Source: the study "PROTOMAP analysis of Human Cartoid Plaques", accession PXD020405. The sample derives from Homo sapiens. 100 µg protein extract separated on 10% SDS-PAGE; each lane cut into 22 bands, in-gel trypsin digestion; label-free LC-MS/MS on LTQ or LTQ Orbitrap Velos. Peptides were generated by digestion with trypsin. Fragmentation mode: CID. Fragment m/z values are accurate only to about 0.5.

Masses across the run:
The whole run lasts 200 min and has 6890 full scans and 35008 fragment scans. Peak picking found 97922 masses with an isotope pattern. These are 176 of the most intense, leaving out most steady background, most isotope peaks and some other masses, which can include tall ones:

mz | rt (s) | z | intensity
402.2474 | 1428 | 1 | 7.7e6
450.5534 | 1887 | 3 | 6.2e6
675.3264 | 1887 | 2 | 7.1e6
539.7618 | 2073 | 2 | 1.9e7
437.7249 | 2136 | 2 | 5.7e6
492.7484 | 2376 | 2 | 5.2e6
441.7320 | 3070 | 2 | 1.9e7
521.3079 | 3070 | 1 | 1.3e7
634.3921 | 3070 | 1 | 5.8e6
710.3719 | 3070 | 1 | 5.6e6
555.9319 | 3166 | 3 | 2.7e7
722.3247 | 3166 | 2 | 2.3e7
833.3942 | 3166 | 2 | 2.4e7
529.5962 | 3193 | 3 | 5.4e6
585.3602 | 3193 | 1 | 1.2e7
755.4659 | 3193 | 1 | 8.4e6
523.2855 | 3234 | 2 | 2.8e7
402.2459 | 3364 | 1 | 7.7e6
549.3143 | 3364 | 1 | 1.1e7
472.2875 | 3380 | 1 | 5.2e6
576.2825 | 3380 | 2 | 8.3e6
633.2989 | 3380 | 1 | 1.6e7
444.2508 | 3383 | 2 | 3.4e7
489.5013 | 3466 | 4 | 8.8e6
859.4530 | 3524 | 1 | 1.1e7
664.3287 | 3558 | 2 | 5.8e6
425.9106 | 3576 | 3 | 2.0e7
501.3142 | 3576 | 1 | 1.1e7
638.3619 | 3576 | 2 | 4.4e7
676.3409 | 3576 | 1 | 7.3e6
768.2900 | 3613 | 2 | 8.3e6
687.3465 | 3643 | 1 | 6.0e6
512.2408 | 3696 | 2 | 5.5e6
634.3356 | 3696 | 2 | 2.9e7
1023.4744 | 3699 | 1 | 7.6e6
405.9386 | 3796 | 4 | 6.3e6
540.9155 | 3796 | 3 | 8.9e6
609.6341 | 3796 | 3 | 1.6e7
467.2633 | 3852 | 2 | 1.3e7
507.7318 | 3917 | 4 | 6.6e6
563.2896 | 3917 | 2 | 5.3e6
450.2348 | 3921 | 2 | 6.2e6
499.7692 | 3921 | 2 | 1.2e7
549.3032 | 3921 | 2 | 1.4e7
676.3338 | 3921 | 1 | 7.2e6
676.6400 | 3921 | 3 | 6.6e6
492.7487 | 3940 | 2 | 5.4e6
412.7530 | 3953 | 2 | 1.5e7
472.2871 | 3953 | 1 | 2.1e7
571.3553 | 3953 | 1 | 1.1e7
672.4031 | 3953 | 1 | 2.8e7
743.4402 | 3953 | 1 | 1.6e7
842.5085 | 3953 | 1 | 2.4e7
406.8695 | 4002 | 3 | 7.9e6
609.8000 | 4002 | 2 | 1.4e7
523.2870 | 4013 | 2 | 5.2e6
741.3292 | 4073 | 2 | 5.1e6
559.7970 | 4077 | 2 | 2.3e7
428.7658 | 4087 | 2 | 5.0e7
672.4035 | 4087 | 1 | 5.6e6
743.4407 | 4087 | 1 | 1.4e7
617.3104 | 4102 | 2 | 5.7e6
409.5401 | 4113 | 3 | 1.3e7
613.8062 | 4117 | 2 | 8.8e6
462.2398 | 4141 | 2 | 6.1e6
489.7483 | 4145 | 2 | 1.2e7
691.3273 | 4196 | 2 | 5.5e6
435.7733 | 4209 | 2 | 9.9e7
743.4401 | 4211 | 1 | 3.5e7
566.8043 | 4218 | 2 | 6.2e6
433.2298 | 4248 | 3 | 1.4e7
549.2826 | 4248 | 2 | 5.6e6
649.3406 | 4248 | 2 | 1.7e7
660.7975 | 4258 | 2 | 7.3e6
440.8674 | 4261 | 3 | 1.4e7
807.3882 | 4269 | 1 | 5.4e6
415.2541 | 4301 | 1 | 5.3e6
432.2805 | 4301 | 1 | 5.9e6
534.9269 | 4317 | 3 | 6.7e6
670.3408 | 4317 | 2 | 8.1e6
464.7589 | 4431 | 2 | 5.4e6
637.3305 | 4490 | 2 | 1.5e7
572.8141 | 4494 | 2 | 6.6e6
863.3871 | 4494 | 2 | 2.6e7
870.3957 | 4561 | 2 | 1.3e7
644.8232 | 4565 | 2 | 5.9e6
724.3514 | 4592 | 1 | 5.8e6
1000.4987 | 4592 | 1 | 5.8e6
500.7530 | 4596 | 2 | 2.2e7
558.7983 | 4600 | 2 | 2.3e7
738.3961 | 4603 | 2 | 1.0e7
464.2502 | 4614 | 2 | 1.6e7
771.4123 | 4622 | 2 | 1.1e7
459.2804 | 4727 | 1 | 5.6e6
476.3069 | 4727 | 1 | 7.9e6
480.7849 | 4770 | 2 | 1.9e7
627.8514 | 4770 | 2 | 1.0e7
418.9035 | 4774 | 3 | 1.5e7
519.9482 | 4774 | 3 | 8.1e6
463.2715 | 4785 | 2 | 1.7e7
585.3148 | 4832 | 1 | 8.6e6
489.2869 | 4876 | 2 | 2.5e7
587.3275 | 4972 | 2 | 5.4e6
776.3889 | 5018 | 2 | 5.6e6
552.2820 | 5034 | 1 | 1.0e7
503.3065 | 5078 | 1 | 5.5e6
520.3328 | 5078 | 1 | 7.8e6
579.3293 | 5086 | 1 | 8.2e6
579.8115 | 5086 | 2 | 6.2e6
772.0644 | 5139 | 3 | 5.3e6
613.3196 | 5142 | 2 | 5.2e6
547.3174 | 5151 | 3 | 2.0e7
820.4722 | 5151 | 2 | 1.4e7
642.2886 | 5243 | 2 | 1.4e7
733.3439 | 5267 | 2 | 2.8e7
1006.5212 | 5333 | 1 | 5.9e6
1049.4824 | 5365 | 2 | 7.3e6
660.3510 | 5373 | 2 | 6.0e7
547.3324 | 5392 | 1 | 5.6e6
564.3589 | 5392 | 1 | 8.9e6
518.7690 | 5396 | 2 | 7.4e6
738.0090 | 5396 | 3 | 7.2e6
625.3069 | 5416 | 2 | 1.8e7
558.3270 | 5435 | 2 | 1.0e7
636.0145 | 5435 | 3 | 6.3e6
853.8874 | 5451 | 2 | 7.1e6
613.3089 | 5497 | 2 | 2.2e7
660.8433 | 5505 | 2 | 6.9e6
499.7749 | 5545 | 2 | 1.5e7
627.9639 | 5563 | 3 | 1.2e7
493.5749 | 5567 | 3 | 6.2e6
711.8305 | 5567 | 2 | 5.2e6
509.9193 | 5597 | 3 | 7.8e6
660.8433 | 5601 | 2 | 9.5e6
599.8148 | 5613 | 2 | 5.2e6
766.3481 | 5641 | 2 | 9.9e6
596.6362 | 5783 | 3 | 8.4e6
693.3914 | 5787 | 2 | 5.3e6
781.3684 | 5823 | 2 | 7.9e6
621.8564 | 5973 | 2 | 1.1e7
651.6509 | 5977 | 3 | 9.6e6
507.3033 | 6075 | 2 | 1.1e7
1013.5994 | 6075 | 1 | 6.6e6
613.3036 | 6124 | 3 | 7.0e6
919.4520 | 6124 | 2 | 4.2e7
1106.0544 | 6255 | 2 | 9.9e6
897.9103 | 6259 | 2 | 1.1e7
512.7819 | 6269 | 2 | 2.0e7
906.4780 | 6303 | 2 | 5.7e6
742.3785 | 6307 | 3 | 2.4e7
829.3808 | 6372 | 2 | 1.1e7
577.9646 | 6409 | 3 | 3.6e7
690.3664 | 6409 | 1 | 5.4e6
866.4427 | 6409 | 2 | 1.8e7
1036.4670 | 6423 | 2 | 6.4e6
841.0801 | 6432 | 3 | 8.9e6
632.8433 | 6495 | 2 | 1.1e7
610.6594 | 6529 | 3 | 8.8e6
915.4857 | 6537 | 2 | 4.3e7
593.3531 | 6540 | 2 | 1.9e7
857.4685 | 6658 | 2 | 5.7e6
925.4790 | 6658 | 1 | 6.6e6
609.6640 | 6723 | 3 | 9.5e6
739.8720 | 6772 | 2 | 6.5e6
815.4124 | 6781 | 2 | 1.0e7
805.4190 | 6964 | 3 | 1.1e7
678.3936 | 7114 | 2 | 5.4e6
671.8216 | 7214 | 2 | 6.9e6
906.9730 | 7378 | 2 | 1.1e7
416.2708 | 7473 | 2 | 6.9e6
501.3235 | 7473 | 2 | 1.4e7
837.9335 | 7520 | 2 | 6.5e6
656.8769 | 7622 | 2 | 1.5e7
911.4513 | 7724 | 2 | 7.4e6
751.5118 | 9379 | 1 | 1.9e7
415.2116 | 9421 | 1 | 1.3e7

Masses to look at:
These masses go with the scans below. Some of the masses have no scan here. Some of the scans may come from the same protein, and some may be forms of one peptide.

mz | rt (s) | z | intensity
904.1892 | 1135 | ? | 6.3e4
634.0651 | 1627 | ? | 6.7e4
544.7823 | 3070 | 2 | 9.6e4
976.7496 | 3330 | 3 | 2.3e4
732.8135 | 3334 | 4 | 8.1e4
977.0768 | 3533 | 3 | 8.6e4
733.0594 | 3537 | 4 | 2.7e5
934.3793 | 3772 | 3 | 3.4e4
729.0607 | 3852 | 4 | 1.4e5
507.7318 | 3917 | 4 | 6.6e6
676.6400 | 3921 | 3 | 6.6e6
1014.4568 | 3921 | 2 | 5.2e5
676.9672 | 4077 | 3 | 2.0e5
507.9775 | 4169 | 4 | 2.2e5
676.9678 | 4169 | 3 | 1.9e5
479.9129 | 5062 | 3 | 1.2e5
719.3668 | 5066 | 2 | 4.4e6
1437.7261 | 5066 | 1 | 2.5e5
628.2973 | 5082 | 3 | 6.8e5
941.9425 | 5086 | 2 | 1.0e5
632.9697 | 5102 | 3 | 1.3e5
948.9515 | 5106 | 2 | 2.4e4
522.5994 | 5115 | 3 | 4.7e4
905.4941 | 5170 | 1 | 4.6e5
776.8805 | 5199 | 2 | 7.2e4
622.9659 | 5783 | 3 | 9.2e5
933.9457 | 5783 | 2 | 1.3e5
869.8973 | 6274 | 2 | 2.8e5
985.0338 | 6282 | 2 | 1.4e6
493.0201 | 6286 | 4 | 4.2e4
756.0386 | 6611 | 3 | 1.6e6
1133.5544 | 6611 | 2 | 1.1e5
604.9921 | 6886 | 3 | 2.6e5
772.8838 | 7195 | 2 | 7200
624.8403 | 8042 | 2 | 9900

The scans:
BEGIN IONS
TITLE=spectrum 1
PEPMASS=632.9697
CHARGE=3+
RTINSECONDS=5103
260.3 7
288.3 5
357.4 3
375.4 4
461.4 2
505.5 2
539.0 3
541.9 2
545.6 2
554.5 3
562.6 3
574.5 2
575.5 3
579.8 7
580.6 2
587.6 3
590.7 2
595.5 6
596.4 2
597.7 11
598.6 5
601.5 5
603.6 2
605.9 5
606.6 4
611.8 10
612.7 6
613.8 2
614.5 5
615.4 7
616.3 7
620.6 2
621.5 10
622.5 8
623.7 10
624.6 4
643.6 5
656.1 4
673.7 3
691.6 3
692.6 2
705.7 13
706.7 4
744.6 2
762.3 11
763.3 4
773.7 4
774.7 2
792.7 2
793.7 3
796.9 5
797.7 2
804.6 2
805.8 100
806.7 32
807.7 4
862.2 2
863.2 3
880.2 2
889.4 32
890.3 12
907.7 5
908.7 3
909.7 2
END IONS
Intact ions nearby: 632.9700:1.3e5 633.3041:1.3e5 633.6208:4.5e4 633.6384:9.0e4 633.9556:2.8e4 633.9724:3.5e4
Assigned peaks: 804.6 y7, 705.7 y12(2+), 762.3 y13(2+), 805.8 y14(2+)
Proposed peptide: C[+71.0371]LSLVM[+15.9949]DDEIESEAKK
Match confidence: highly likely
Source protein: Nexilin (NEXN, Q0ZGT2)

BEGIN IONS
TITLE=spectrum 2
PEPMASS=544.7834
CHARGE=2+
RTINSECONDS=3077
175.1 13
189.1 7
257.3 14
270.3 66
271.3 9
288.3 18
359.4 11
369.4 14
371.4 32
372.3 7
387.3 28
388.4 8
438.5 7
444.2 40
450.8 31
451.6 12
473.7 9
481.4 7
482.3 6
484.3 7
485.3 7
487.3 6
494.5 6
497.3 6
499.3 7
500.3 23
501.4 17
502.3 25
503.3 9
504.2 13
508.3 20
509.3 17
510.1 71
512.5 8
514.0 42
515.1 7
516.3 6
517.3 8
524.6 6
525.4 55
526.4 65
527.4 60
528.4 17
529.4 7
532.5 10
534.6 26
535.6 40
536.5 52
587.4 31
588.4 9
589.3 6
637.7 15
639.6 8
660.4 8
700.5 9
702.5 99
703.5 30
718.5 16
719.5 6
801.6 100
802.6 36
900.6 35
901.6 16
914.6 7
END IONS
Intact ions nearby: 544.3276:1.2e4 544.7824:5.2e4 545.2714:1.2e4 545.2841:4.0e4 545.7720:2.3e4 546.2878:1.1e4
Assigned peaks: 175.1 y1, 371.4 y3, 500.3 y4, 587.4 y5, 702.5 y6, 801.6 y7, 900.6 y8, 450.8 y8(2+), 494.5 y9(2+), 189.1 b2, 288.3 b3, 387.3 b4, 502.3 b5, 718.5 b7, 914.6 b9, 257.3 y2-NH3, 270.3 b3-H2O, 369.4 b4-H2O, 484.3 b5-H2O, 700.5 b7-H2O, 359.4 a4, 535.6 parent-H2O(2+), 372.3 y3 iso1, 388.4 b4 iso1, 503.3 b5 iso1, 588.4 y5 iso1, 703.5 y6 iso1, 719.5 b7 iso1, 802.6 y7 iso1, 901.6 y8 iso1
Proposed peptide: TSVVDSEPVR
Match confidence: almost certain
Source protein: Nexilin (NEXN, Q0ZGT2)

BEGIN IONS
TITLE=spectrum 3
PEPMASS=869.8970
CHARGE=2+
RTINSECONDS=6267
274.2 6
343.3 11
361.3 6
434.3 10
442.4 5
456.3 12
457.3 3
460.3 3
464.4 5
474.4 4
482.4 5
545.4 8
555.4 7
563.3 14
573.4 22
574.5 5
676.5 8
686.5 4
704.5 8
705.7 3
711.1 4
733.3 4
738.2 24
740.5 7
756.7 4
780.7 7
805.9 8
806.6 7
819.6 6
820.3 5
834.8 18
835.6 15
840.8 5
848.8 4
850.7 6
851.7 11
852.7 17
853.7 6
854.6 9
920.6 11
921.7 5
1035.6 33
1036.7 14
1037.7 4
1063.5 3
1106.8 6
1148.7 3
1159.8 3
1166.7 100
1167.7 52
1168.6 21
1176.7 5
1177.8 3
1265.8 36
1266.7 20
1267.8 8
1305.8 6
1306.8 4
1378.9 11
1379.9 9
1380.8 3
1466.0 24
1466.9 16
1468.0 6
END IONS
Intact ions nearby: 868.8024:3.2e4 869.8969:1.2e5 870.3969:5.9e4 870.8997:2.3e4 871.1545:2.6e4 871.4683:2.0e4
Assigned peaks: 434.3 y4, 563.3 y5, 676.5 y6, 920.6 y8, 1035.6 y9, 1166.7 y10, 1265.8 y11, 1378.9 y12, 1466.0 y13, 274.2 b2, 361.3 b3, 474.4 b4, 573.4 b5, 704.5 b6, 819.6 b7, 1063.5 b9, 1176.7 b10, 1305.8 b11, 343.3 b3-H2O, 456.3 b4-H2O, 555.4 b5-H2O, 686.5 b6-H2O, 457.3 b4-H2O iso1, 574.5 b5 iso1, 705.7 b6 iso1, 921.7 y8 iso1, 1036.7 y9 iso1, 1167.7 y10 iso1, 1177.8 b10 iso1, 1266.7 y11 iso1, 1306.8 b11 iso1, 1379.9 y12 iso1, 1466.9 y13 iso1
Proposed peptide: C[+57.0215]LSLVMDDEIESEAK
Match confidence: almost certain
Source protein: Nexilin (NEXN, Q0ZGT2)

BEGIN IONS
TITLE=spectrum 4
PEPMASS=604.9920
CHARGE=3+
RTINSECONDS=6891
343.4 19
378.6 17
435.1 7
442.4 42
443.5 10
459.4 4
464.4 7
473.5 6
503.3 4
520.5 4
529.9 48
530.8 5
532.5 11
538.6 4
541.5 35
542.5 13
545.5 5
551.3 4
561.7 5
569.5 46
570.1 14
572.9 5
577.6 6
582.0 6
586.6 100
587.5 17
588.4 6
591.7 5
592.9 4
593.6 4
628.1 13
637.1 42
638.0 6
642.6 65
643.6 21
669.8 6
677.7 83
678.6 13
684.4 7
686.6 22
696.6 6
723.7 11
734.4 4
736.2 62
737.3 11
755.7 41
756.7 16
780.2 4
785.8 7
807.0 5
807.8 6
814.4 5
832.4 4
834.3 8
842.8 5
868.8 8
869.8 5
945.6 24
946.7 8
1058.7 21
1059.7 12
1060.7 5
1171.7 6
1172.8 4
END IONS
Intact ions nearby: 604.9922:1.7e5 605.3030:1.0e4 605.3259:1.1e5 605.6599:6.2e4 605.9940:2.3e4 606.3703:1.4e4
Assigned peaks: 343.4 y3, 442.4 y4, 541.5 y5, 642.6 y6, 755.7 y7, 378.6 y7(2+), 868.8 y8, 435.1 y8(2+), 807.0 y15(2+), 832.4 b8, 945.6 b9, 473.5 b9(2+), 1058.7 b10, 529.9 b10(2+), 1171.7 b11, 586.6 b11(2+), 637.1 b12(2+), 686.6 b13(2+), 736.2 b14(2+), 834.3 b16(2+), 628.1 b12-H2O(2+), 677.7 b13-H2O(2+), 443.5 y4 iso1, 542.5 y5 iso1, 643.6 y6 iso1, 756.7 y7 iso1, 869.8 y8 iso1, 946.7 b9 iso1, 1059.7 b10 iso1, 1172.8 b11 iso1
Proposed peptide: AEQEGDDSLLITVVPVK
Match confidence: almost certain
Source protein: a variant or close relative of Nexilin (NEXN, Q0ZGT2)

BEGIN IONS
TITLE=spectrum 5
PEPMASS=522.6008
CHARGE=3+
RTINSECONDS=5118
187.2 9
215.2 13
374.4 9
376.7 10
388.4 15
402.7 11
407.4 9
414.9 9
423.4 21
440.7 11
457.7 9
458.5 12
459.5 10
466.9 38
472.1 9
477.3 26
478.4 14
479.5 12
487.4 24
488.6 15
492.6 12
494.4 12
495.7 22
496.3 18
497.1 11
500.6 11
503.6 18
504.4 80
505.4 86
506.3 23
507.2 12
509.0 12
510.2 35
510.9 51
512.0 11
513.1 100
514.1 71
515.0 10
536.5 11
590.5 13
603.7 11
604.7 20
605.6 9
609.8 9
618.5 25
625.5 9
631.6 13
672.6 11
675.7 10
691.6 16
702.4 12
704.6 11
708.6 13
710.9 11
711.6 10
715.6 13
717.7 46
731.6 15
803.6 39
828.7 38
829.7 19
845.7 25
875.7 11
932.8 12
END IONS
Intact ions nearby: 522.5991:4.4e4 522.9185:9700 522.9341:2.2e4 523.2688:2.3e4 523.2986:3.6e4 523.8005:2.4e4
Assigned peaks: 477.3 y4, 402.7 y7(2+), 711.6 y13(2+), 609.8 b12(2+), 717.7 b14(2+)
Proposed peptide: GSAASTC[+71.0371]ILTIESKN
Match confidence: less likely
Source protein: Nexilin (NEXN, Q0ZGT2), if the peptide is right

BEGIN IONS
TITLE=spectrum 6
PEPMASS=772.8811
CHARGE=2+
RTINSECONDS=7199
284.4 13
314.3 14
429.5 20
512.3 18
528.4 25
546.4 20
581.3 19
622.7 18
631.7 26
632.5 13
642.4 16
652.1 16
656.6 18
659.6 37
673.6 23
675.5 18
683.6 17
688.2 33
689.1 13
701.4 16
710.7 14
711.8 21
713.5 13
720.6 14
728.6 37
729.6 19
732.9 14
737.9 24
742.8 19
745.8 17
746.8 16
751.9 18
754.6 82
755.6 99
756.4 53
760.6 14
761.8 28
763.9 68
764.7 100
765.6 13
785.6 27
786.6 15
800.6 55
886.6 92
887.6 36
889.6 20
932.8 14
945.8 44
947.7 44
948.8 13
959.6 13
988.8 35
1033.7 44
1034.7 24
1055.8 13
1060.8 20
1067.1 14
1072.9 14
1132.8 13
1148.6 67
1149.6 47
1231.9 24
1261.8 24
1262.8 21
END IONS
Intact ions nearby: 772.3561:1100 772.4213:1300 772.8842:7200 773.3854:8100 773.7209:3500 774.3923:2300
Assigned peaks: 314.3 y3, 528.4 y5, 656.6 y6, 785.6 y7, 886.6 y8, 1033.7 y9, 1148.6 y10, 1261.8 y11, 688.2 y12(2+), 284.4 b3, 659.6 b6, 760.6 b7, 889.6 b8, 1132.8 b10, 1231.9 b11, 631.7 y11(2+) or a6, 763.9 parent-H2O(2+), 786.6 y7 iso1, 887.6 y8 iso1, 1034.7 y9 iso1, 1149.6 y10 iso1, 1262.8 y11 iso1
Proposed peptide: LGILDFTEQDVASH
Match confidence: almost certain
Source protein: Hematopoietic progenitor cell antigen CD34 (CD34, P28906)

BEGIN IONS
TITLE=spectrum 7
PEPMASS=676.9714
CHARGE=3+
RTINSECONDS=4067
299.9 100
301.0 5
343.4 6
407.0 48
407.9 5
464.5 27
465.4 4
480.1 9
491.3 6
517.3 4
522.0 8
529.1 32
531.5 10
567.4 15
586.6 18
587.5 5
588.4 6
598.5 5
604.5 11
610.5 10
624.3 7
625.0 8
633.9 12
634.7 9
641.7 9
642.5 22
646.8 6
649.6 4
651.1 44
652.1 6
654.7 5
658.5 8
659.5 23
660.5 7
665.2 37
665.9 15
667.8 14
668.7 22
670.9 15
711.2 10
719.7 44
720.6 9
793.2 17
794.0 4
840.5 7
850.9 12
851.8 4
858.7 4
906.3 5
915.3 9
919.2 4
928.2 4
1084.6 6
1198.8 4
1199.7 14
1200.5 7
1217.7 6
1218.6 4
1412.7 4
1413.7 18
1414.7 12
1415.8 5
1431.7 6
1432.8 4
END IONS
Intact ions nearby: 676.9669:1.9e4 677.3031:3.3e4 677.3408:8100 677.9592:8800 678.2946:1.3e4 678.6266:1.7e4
Assigned peaks: 343.4 y3, 598.5 y5, 299.9 y5(2+), 407.0 y7(2+), 464.5 y8(2+), 522.0 y9(2+), 586.6 y10(2+), 651.1 y11(2+), 719.7 y12(2+), 480.1 y12(3+), 793.2 y13(2+), 529.1 y13(3+), 850.9 y14(2+), 567.4 y14(3+), 915.3 y15(2+), 610.5 y15(3+), 1431.7 b12, 928.2 b16(2+), 711.2 b6-H2O, 1432.8 b12 iso1
Proposed peptide: EAEN[+0.9840]FHEEDDVDVRPAR
Match confidence: more likely than not
Source protein: Nexilin (NEXN, Q0ZGT2), if the peptide is right

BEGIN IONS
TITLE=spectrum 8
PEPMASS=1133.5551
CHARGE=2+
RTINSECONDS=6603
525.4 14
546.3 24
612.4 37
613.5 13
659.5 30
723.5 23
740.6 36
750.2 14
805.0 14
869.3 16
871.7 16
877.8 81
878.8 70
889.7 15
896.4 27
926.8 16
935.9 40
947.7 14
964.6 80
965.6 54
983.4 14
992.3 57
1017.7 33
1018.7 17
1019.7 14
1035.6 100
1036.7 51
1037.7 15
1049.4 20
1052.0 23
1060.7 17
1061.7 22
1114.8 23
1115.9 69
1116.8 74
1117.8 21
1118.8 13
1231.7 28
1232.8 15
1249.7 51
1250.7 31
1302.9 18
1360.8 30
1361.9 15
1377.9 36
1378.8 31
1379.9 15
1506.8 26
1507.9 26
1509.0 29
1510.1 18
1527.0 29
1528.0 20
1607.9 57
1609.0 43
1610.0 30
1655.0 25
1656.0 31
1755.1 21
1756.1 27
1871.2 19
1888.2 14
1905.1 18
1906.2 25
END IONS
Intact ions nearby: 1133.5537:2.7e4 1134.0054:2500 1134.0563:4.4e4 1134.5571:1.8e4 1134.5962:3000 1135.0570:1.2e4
Compared with scan 6, the neutral mass is about 721.35 Da heavier. The peaks in common include that scan's b6 and b8. Shifted by that mass: that scan's y3 to 1035.6 (y9 here), y5 to 1249.7 (y11 here), y6 to 1377.9 (y12 here), y7 to 1506.8 (y13 here), y8 to 1607.9 (y14 here).
Assigned peaks: 525.4 y4, 612.4 y5, 740.6 y6, 964.6 y8, 1035.6 y9, 1249.7 y11, 1377.9 y12, 1506.8 y13, 1607.9 y14, 1755.1 y15, 935.9 y16(2+), 992.3 y17(2+), 659.5 b6, 889.7 b8, 1017.7 b9, 1302.9 b12, 1527.0 b14, 1655.0 b15, 1905.1 b17, 1060.7 b19(2+), 723.5 y6-NH3, 947.7 y8-NH3, 1360.8 y12-NH3, 926.8 y16-H2O(2+), 1114.8 b10-H2O, 1509.0 b14-H2O, 871.7 b8-H2O or b16(2+), 1231.7 b11 or y11-H2O, 613.5 y5 iso1, 965.6 y8 iso1, 1018.7 b9 iso1, 1036.7 y9 iso1, 1250.7 y11 iso1, 1361.9 y12-NH3 iso1, 1378.8 y12 iso1, 1507.9 y13 iso1, 1510.1 b14-H2O iso1, 1528.0 b14 iso1, 1609.0 y14 iso1, 1656.0 b15 iso1, 1756.1 y15 iso1, 1906.2 b17 iso1
Proposed peptide: LGILDFTEQDVASHQSYSQK
Match confidence: almost certain
Source protein: Hematopoietic progenitor cell antigen CD34 (CD34, P28906)

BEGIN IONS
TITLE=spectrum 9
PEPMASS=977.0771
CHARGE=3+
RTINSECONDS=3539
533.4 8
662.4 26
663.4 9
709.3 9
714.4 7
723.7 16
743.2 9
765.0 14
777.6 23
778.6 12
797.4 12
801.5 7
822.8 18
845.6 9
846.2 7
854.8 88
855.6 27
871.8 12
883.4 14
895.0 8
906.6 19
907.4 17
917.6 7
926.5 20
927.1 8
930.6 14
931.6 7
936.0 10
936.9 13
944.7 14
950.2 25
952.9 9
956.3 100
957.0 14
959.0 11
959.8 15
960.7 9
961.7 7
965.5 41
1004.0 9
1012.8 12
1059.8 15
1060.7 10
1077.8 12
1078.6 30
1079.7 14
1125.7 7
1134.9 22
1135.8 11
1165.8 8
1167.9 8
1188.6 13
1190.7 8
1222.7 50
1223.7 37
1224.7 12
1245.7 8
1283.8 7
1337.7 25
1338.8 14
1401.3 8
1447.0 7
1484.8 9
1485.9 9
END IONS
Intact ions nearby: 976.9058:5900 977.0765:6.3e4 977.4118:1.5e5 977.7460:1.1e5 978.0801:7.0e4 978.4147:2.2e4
Assigned peaks: 533.4 y4, 662.4 y5, 777.6 y6, 906.6 y7, 1078.6 y9, 1165.8 y10, 1222.7 y11, 1337.7 y12, 1484.8 y13, 743.2 y13(2+), 871.8 y16(2+), 936.0 y17(2+), 1401.3 y24(2+), 801.5 b6, 930.6 b7, 1188.6 b9, 1245.7 b10, 723.7 b12(2+), 854.8 b14(2+), 926.5 b16(2+), 1012.8 b18(2+), 1134.9 b20(2+), 714.4 b12-H2O(2+), 845.6 b14-H2O(2+), 917.6 b16-H2O(2+), 1125.7 b20-H2O(2+), 663.4 y5 iso1, 778.6 y6 iso1, 931.6 b7 iso1, 1079.7 y9 iso1, 1223.7 y11 iso1, 1338.8 y12 iso1, 1485.9 y13 iso1
Proposed peptide: KREEEEEEEGSIM[+15.9949]N[+0.9840]GSTAEDEEQTR
Match confidence: highly likely
Source protein: Nexilin (NEXN, Q0ZGT2)

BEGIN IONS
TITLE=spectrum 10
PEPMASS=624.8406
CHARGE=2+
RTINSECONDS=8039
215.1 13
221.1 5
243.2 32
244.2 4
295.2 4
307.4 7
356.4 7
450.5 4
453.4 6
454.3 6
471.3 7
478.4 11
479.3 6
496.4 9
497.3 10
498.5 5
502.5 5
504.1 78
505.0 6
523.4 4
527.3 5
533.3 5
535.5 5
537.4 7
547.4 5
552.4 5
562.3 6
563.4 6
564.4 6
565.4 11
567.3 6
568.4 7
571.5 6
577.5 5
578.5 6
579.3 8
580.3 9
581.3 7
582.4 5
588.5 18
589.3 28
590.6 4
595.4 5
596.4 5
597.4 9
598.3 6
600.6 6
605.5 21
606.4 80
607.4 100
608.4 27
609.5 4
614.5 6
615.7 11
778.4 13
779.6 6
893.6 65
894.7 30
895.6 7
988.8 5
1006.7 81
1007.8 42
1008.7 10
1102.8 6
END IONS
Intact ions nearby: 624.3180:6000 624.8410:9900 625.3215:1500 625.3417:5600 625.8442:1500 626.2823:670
Assigned peaks: 502.5 y4, 778.4 y6, 893.6 y7, 1006.7 y8, 504.1 y8(2+), 568.4 y9(2+), 243.2 b2, 471.3 b4, 1102.8 b9, 614.5 y5-NH3, 453.4 b4-H2O, 454.3 b4-NH3, 779.6 y6 iso1, 894.7 y7 iso1, 1007.8 y8 iso1
Proposed peptide: LEIN[+0.9840]FEELLK
Match confidence: almost certain
Source protein: Nexilin (NEXN, Q0ZGT2)

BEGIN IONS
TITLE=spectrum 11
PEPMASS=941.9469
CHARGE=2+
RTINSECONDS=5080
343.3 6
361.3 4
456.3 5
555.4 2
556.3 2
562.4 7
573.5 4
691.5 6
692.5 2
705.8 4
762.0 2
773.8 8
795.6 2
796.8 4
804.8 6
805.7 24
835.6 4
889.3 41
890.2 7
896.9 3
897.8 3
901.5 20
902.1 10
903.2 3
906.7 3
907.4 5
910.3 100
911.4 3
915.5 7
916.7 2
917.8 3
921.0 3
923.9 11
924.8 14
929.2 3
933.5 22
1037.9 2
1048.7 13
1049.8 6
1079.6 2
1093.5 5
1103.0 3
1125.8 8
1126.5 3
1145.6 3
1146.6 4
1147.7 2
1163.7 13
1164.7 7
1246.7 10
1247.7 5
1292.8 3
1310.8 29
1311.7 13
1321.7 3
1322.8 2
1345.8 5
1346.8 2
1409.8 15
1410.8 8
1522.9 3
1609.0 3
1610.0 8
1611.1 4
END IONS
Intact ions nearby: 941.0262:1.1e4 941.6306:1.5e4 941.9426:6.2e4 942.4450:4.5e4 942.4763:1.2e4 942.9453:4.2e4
Relative to scan 3, this peptide measures about 144.10 Da heavier. The peaks in common include that scan's b3 and b5. Shifted by that mass: scan 3's y10 to 1310.8 (y11 here), y11 to 1409.8 (y12 here), y12 to 1522.9 (y13 here), y13 to 1610.0 (y14 here).
Assigned peaks: 562.4 y5, 691.5 y6, 1048.7 y9, 1163.7 y10, 1310.8 y11, 1409.8 y12, 1522.9 y13, 762.0 y13(2+), 1610.0 y14, 805.7 y14(2+), 361.3 b3, 573.5 b5, 835.6 b7, 1079.6 b9, 1321.7 b11, 915.5 y8-H2O, 1145.6 y10-H2O, 1146.6 y10-NH3, 1292.8 y11-H2O, 343.3 b3-H2O, 456.3 b4-H2O, 555.4 b5-H2O, 916.7 y8-H2O iso1, 1049.8 y9 iso1, 1147.7 y10-NH3 iso1, 1311.7 y11 iso1, 1322.8 b11 iso1, 1410.8 y12 iso1, 1611.1 y14 iso1
Proposed peptide: C[+57.0215]LSLVM[+15.9949]DDEIESEAKK
Match confidence: almost certain
Source protein: Nexilin (NEXN, Q0ZGT2)

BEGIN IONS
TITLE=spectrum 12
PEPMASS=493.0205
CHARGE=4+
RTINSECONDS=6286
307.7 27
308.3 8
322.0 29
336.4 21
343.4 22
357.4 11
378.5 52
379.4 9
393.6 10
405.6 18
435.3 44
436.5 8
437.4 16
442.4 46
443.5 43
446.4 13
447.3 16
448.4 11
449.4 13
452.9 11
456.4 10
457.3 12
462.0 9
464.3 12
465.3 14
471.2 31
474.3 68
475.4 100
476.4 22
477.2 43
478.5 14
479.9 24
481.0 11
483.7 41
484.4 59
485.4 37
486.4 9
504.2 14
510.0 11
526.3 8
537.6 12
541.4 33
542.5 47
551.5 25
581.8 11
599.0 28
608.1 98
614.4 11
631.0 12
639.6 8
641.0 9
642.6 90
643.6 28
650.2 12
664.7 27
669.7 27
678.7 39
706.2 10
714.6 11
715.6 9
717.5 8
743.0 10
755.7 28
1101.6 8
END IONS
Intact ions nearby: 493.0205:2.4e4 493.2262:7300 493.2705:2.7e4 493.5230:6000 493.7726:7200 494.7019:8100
Compared with scan 4, this peptide measures about 156.10 Da heavier. Recurring here: scan 4's y3, y4, y5, y6 and y7(2+). Moved by the same mass, divided by the ion's charge: that scan's b9 to 1101.6 (b10 here), b9(2+) to 551.5 (b10(2+) here), b10(2+) to 608.1 (b11(2+) here), b11(2+) to 664.7 (b12(2+) here).
Assigned peaks: 343.4 y3, 442.4 y4, 541.4 y5, 642.6 y6, 322.0 y6(2+), 378.5 y7(2+), 650.2 y12(2+), 678.7 y13(2+), 743.0 y14(2+), 357.4 b3, 614.4 b5, 307.7 b5(2+), 336.4 b6(2+), 1101.6 b10, 551.5 b10(2+), 608.1 b11(2+), 664.7 b12(2+), 542.5 b10-H2O(2+), 599.0 b11-H2O(2+), 755.7 y7 or b14-H2O(2+), 643.6 y6 iso1
Proposed peptide: RAEQEGDDSLLITVVPVK
Match confidence: almost certain
Source protein: a variant or close relative of Nexilin (NEXN, Q0ZGT2)

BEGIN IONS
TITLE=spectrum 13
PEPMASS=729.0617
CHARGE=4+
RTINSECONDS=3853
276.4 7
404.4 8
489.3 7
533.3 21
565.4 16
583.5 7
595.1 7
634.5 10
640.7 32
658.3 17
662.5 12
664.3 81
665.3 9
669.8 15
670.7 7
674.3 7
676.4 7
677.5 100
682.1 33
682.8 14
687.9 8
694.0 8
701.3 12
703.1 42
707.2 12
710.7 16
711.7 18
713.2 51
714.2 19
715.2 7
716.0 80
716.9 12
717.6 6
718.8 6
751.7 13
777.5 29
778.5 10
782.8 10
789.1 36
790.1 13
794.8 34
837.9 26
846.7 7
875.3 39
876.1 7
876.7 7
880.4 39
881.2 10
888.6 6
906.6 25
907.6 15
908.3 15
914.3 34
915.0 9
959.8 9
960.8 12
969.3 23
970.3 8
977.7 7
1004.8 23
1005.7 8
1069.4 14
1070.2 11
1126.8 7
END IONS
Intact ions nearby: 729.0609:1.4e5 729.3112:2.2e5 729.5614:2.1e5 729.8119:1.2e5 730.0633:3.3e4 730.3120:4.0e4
Assigned peaks: 276.4 y2, 404.4 y3, 533.3 y4, 662.5 y5, 777.5 y6, 906.6 y7, 977.7 y8, 489.3 y8(2+), 583.5 y10(2+), 595.1 b9(2+), 789.1 b13(2+), 846.7 b14(2+), 875.3 b15(2+), 969.3 b17(2+), 1004.8 b18(2+), 1069.4 b19(2+), 713.2 b19(3+), 1126.8 b20(2+), 751.7 b20(3+), 794.8 b21(3+), 880.4 b23(3+), 778.5 y6 iso1, 907.6 y7 iso1
Proposed peptide: KREEEEEEEGSIMN[+0.9840]GSTAEDEEQTR
Match confidence: about even
Source protein: Nexilin (NEXN, Q0ZGT2), if the peptide is right

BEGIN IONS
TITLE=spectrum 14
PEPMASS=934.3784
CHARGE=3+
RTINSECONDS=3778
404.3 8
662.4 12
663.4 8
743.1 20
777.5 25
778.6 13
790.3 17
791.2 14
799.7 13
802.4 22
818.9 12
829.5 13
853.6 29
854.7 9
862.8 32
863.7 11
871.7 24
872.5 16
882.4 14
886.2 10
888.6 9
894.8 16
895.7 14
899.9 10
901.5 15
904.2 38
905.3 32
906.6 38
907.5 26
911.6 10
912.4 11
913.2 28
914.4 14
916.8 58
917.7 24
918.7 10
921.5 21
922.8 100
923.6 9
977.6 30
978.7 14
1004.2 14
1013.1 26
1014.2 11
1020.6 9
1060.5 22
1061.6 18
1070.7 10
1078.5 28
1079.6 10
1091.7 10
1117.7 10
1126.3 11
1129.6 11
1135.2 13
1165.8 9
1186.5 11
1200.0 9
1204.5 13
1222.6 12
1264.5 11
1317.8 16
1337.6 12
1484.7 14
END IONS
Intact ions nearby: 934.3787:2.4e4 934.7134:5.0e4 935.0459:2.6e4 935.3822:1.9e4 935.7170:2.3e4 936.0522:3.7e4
Relative to scan 9, the neutral mass is about 128.10 Da lighter. Recurring here: that scan's y7, y9, y10, y11, y12, y13, y13(2+) and y16(2+). Moved by the same mass, divided by the ion's charge: scan 9's b7 to 802.4 (b6 here), b9 to 1060.5 (b8 here), b10 to 1117.7 (b9 here), b20(2+) to 1070.7 (b19(2+) here).
Assigned peaks: 404.3 y3, 662.4 y5, 777.5 y6, 906.6 y7, 977.6 y8, 1078.5 y9, 1165.8 y10, 1222.6 y11, 1337.6 y12, 1484.7 y13, 743.1 y13(2+), 799.7 y14(2+), 871.7 y16(2+), 1129.6 y20(2+), 802.4 b6, 1060.5 b8, 1117.7 b9, 1204.5 b10, 1317.8 b11, 818.9 b14(2+), 913.2 b16(2+), 1013.1 b18(2+), 1070.7 b19(2+), 1135.2 b20(2+), 888.6 y7-H2O, 1186.5 b10-H2O, 853.6 b15-H2O(2+), 904.2 b16-H2O(2+), 1004.2 b18-H2O(2+), 778.6 y6 iso1, 907.5 y7 iso1, 978.7 y8 iso1, 1061.6 b8 iso1, 1079.6 y9 iso1
Proposed peptide: REEEEEEEGSIM[+15.9949]N[+0.9840]GSTAEDEEQTR
Match confidence: almost certain
Source protein: Nexilin (NEXN, Q0ZGT2)

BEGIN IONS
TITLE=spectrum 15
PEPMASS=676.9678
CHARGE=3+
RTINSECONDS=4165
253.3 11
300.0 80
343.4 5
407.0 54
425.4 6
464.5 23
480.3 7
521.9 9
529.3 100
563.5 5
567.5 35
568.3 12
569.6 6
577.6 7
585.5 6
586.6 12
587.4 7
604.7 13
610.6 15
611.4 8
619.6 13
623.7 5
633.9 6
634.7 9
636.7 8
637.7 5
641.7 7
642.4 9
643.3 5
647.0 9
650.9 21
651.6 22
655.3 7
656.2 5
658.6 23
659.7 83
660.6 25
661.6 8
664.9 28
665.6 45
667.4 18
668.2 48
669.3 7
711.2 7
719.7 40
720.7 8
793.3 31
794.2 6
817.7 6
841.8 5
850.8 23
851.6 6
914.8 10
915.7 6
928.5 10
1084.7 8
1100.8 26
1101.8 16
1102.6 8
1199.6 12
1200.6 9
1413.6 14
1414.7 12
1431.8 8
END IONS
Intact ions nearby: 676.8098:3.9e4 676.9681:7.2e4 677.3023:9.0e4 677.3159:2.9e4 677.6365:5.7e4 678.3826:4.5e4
Assigned peaks: 343.4 y3, 300.0 y5(2+), 407.0 y7(2+), 464.5 y8(2+), 521.9 y9(2+), 586.6 y10(2+), 650.9 y11(2+), 719.7 y12(2+), 793.3 y13(2+), 529.3 y13(3+), 850.8 y14(2+), 567.5 y14(3+), 914.8 y15(2+), 610.6 y15(3+), 658.6 b11(2+), 711.2 b6-H2O
Proposed peptide: EAEN[+0.9840]FHEEDDVDVRPAR
Match confidence: highly likely
Source protein: Nexilin (NEXN, Q0ZGT2)

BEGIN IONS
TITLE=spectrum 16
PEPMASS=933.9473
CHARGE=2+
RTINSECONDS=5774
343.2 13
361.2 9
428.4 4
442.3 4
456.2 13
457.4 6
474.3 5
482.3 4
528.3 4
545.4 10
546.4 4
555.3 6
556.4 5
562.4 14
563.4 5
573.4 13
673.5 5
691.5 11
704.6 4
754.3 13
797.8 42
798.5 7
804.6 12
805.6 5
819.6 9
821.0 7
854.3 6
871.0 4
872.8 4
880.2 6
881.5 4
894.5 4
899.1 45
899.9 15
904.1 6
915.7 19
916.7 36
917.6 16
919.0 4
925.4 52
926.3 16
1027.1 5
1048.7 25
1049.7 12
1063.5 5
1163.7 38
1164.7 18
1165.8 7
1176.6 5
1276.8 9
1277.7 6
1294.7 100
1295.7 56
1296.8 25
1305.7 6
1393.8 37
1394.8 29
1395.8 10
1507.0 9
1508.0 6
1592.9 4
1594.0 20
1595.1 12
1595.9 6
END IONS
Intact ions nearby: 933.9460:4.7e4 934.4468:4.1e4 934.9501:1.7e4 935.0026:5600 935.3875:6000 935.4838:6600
Against scan 11, the neutral mass is about 16.00 Da lighter. Recurring here: scan 11's b3, b5, y5, y6, y9 and y10. Shifted by that mass: that scan's b7 to 819.6, b9 to 1063.5, b11 to 1305.7, y11 to 1294.7, y12 to 1393.8.
Assigned peaks: 562.4 y5, 691.5 y6, 804.6 y7, 1048.7 y9, 1163.7 y10, 1294.7 y11, 1393.8 y12, 1507.0 y13, 754.3 y13(2+), 1594.0 y14, 797.8 y14(2+), 854.3 y15(2+), 361.2 b3, 474.3 b4, 573.4 b5, 704.6 b6, 819.6 b7, 1063.5 b9, 1176.6 b10, 1305.7 b11, 1592.9 b14, 673.5 y6-H2O, 915.7 y8-H2O, 1276.8 y11-H2O, 343.2 b3-H2O, 456.2 b4-H2O, 555.3 b5-H2O, 545.4 a5 or y5-NH3, 916.7 b8-H2O or y8-NH3, 925.4 parent-H2O(2+), 563.4 y5 iso1, 805.6 y7 iso1, 1049.7 y9 iso1, 1164.7 y10 iso1, 1295.7 y11 iso1, 1394.8 y12 iso1, 1508.0 y13 iso1, 1595.1 y14 iso1
Proposed peptide: C[+57.0215]LSLVMDDEIESEAKK
Match confidence: almost certain
Source protein: Nexilin (NEXN, Q0ZGT2)

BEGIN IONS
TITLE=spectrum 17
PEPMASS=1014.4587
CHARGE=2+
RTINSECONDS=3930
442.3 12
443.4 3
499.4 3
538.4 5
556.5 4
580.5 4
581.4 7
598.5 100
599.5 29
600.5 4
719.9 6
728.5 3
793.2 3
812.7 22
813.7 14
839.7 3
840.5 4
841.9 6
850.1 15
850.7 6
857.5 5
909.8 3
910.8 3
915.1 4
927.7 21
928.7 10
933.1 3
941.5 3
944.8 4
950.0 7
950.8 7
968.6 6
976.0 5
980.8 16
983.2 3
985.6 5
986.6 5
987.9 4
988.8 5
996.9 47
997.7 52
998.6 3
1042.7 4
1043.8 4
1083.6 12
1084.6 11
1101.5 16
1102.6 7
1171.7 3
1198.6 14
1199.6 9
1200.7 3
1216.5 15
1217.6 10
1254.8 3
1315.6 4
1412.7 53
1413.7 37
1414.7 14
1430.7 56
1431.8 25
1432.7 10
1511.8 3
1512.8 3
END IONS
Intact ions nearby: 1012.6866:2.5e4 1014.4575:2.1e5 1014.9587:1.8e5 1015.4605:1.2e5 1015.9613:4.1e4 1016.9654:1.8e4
Assigned peaks: 499.4 y4, 598.5 y5, 812.7 y7, 927.7 y8, 1042.7 y9, 1171.7 y10, 793.2 y13(2+), 850.1 y14(2+), 950.0 y16(2+), 728.5 b6, 857.5 b7, 986.6 b8, 1101.5 b9, 1216.5 b10, 1315.6 b11, 1430.7 b12, 580.5 y5-H2O, 581.4 y5-NH3, 840.5 b7-NH3, 968.6 b8-H2O, 1083.6 b9-H2O, 1198.6 b10-H2O, 1412.7 b12-H2O, 1511.8 b13-H2O, 599.5 y5 iso1, 813.7 y7 iso1, 928.7 y8 iso1, 1084.6 b9-H2O iso1, 1102.6 b9 iso1, 1199.6 b10-H2O iso1, 1217.6 b10 iso1, 1413.7 b12-H2O iso1, 1431.8 b12 iso1
Proposed peptide: EAENFHEEDDVDVRPAR
Match confidence: almost certain
Source protein: Nexilin (NEXN, Q0ZGT2)

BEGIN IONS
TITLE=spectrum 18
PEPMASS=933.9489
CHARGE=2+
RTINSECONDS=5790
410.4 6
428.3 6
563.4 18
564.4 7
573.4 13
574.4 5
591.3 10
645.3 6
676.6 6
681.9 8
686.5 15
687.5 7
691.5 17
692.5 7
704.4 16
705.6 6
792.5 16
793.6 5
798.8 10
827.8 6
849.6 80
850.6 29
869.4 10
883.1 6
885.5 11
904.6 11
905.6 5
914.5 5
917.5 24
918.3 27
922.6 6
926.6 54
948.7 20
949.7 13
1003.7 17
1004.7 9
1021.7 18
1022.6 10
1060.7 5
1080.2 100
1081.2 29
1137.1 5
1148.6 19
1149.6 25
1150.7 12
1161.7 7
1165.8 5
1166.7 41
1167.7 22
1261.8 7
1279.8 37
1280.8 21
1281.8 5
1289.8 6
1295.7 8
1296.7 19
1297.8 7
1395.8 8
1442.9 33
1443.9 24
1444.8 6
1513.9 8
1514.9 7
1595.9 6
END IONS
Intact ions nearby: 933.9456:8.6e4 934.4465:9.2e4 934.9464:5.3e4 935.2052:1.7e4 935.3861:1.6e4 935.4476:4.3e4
The same precursor as scan 16 and at about the same time. Recurring here: that scan's b5, b6 and y6.
Assigned peaks: 691.5 y6, 573.4 b5, 704.4 b6, 686.5 b6-H2O, 676.6 a6, 1148.6 a10, 574.4 b5 iso1, 687.5 b6-H2O iso1, 692.5 y6 iso1, 705.6 b6 iso1
Proposed peptide: C[+57.0215]LSLVMDDEIESEAKK
Match confidence: about even
Source protein: Nexilin (NEXN, Q0ZGT2), if the peptide is right

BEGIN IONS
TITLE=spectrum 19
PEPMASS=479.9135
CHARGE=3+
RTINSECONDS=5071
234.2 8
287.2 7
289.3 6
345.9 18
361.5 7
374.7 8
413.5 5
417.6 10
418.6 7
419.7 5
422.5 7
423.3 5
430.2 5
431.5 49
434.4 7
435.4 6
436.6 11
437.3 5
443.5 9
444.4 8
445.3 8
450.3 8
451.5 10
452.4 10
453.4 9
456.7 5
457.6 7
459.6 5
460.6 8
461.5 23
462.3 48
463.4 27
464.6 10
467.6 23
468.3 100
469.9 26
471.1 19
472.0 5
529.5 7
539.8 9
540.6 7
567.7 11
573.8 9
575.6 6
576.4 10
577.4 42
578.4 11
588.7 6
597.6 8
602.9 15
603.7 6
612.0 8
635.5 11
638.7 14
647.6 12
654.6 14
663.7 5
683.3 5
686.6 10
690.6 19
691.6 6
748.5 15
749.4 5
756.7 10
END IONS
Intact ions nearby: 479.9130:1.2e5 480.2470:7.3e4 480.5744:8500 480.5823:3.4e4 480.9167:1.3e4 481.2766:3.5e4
Assigned peaks: 234.2 y2, 577.4 y5, 690.6 y6, 576.4 y10(2+), 612.0 y11(2+), 647.6 y12(2+), 287.2 b4, 635.5 b7, 748.5 b8, 374.7 b8(2+), 431.5 b9(2+), 602.9 b12(2+) or y11-H2O(2+), 578.4 y5 iso1, 691.6 y6 iso1, 749.4 b8 iso1
Proposed peptide: GSAASTC[+57.0215]ILTIESK
Match confidence: almost certain
Source protein: Nexilin (NEXN, Q0ZGT2)

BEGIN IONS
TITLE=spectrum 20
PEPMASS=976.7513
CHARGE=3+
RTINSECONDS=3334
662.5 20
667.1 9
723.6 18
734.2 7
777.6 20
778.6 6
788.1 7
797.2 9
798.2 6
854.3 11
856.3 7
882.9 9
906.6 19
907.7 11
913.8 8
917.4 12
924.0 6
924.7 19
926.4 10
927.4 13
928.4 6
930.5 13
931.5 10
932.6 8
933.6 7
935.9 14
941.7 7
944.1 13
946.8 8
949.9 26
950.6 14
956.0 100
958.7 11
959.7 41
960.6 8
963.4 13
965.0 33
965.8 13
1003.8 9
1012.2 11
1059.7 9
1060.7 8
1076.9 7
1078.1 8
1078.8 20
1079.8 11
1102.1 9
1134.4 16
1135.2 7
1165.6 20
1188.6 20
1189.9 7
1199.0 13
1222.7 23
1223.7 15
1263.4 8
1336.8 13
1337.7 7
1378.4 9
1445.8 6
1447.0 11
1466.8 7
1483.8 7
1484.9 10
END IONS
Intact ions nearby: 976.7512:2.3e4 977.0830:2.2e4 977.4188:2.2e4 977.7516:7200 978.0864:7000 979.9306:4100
Relative to scan 9, the neutral mass is about 0.98 Da lighter. Shared peaks include that scan's b20(2+), y5, y6, y7, y9, y10, y11 and y17(2+).
Assigned peaks: 662.5 y5, 777.6 y6, 906.6 y7, 1078.8 y9, 1165.6 y10, 1222.7 y11, 1336.8 y12, 1483.8 y13, 935.9 y17(2+), 930.5 b7, 1059.7 b8, 1188.6 b9, 667.1 b11(2+), 1445.8 b12, 723.6 b12(2+), 797.2 b13(2+), 854.3 b14(2+), 926.4 b16(2+), 1012.2 b18(2+), 1076.9 b19(2+), 1134.4 b20(2+), 1199.0 b21(2+), 1263.4 b22(2+), 959.7 y8-H2O, 788.1 b13-H2O(2+), 1189.9 b21-H2O(2+), 778.6 y6 iso1, 907.7 y7 iso1, 931.5 b7 iso1, 1079.8 y9 iso1, 1223.7 y11 iso1, 1337.7 y12 iso1
Proposed peptide: KREEEEEEEGSIM[+15.9949]NGSTAEDEEQTR
Match confidence: almost certain
Source protein: Nexilin (NEXN, Q0ZGT2)

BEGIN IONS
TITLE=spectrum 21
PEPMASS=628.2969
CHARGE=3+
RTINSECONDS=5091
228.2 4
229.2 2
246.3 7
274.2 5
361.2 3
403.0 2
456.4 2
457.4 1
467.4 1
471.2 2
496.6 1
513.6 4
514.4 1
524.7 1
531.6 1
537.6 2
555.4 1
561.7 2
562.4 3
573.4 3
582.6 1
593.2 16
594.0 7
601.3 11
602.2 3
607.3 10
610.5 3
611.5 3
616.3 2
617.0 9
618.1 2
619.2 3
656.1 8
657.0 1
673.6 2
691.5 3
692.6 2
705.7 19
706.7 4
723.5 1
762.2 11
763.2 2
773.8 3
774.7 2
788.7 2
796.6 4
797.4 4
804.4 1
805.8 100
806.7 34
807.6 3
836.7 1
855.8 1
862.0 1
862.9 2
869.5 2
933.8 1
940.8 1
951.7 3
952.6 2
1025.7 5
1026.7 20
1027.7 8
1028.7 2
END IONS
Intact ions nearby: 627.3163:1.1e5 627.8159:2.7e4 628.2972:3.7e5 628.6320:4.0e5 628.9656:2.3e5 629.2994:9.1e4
The same neutral mass as scan 11, in a different charge state and at about the same time. Recurring here: scan 11's b3, b5, y5, y6, y13(2+) and y14(2+).
Assigned peaks: 562.4 y5, 691.5 y6, 656.1 y11(2+), 705.7 y12(2+), 762.2 y13(2+), 805.8 y14(2+), 274.2 b2, 361.2 b3, 573.4 b5, 246.3 a2, 692.6 y6 iso1
Proposed peptide: C[+57.0215]LSLVM[+15.9949]DDEIESEAKK
Match confidence: almost certain
Source protein: Nexilin (NEXN, Q0ZGT2)

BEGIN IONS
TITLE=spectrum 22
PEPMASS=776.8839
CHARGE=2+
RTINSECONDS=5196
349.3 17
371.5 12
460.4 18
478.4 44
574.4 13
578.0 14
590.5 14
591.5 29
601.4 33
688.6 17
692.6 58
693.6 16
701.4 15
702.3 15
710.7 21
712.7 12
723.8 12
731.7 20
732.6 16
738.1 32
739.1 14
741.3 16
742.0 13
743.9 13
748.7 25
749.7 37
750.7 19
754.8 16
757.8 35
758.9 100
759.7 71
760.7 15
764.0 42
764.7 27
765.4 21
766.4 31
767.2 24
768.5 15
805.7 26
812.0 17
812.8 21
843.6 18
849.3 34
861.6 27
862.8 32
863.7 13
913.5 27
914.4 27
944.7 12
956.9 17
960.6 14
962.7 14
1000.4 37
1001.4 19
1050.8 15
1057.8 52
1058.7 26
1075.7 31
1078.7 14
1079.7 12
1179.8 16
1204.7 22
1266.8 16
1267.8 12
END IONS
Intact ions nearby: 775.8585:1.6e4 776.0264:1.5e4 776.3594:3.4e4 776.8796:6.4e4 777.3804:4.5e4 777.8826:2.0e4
Relative to scan 19, this peptide measures about 115.03 Da heavier. Moved by the same mass: scan 19's y2 to 349.3 (y3 here), y5 to 692.6 (y6 here), y6 to 805.7 (y7 here).
Assigned peaks: 349.3 y3, 478.4 y4, 591.5 y5, 692.6 y6, 805.7 y7, 1078.7 y9, 1179.8 y10, 590.5 y10(2+), 1266.8 y11, 748.7 y14(2+), 861.6 b9, 962.7 b10, 1075.7 b11, 1204.7 b12, 710.7 b14(2+), 460.4 y4-H2O, 574.4 y5-NH3, 843.6 b9-H2O, 944.7 b10-H2O, 1057.8 b11-H2O, 693.6 y6 iso1, 1058.7 b11-H2O iso1, 1079.7 y9 iso1, 1267.8 y11 iso1
Proposed peptide: GSAASTC[+57.0215]ILTIESKN[+0.9840]
Match confidence: highly likely
Source protein: Nexilin (NEXN, Q0ZGT2)

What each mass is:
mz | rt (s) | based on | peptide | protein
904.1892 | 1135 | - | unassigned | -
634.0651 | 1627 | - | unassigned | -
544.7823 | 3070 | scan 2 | TSVVDSEPVR | NEXN
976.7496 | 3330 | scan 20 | KREEEEEEEGSIM[+15.9949]NGSTAEDEEQTR | NEXN
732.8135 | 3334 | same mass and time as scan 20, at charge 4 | KREEEEEEEGSIM[+15.9949]NGSTAEDEEQTR | NEXN
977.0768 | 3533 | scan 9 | KREEEEEEEGSIM[+15.9949]N[+0.9840]GSTAEDEEQTR | NEXN
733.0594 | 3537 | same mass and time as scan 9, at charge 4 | KREEEEEEEGSIM[+15.9949]N[+0.9840]GSTAEDEEQTR | NEXN
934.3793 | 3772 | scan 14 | REEEEEEEGSIM[+15.9949]N[+0.9840]GSTAEDEEQTR | NEXN
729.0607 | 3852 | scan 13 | KREEEEEEEGSIMN[+0.9840]GSTAEDEEQTR (only a guess) | NEXN, if the peptide is right
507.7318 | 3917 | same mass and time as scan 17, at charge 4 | EAENFHEEDDVDVRPAR | NEXN
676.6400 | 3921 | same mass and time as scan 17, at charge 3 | EAENFHEEDDVDVRPAR | NEXN
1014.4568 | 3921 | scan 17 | EAENFHEEDDVDVRPAR | NEXN
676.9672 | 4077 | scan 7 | EAEN[+0.9840]FHEEDDVDVRPAR (uncertain) | NEXN, if the peptide is right
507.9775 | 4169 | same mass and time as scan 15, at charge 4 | EAEN[+0.9840]FHEEDDVDVRPAR | NEXN
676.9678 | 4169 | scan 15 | EAEN[+0.9840]FHEEDDVDVRPAR | NEXN
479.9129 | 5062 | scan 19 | GSAASTC[+57.0215]ILTIESK | NEXN
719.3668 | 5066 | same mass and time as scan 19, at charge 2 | GSAASTC[+57.0215]ILTIESK | NEXN
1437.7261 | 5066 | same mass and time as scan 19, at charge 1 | GSAASTC[+57.0215]ILTIESK | NEXN
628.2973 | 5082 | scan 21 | C[+57.0215]LSLVM[+15.9949]DDEIESEAKK | NEXN
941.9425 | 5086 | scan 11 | C[+57.0215]LSLVM[+15.9949]DDEIESEAKK | NEXN
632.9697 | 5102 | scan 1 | C[+71.0371]LSLVM[+15.9949]DDEIESEAKK | NEXN
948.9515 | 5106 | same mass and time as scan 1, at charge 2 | C[+71.0371]LSLVM[+15.9949]DDEIESEAKK | NEXN
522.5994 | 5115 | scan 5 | GSAASTC[+71.0371]ILTIESKN (only a guess) | NEXN, if the peptide is right
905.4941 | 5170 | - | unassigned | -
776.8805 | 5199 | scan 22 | GSAASTC[+57.0215]ILTIESKN[+0.9840] | NEXN
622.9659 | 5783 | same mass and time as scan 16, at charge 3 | C[+57.0215]LSLVMDDEIESEAKK | NEXN
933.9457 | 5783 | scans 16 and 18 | C[+57.0215]LSLVMDDEIESEAKK | NEXN
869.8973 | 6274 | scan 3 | C[+57.0215]LSLVMDDEIESEAK | NEXN
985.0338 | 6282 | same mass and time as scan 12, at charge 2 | RAEQEGDDSLLITVVPVK | a variant or close relative of NEXN
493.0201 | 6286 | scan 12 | RAEQEGDDSLLITVVPVK | a variant or close relative of NEXN
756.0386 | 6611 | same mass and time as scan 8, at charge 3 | LGILDFTEQDVASHQSYSQK | CD34
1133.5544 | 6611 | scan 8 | LGILDFTEQDVASHQSYSQK | CD34
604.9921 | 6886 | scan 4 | AEQEGDDSLLITVVPVK | a variant or close relative of NEXN
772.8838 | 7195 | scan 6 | LGILDFTEQDVASH | CD34
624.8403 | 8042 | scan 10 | LEIN[+0.9840]FEELLK | NEXN

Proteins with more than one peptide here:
- Scans 1, 2, 3, 4, 9, 10, 11, 12, 14, 15, 16, 17, 19, 20, 21 and 22: 11 peptides of Nexilin (NEXN, Q0ZGT2) or of its close relatives. Scans 5, 7, 13 and 18 may belong here too.
- Scans 6 and 8: 2 peptides of Hematopoietic progenitor cell antigen CD34 (CD34, P28906). These scans cover residues 270-289 of its 385 residues.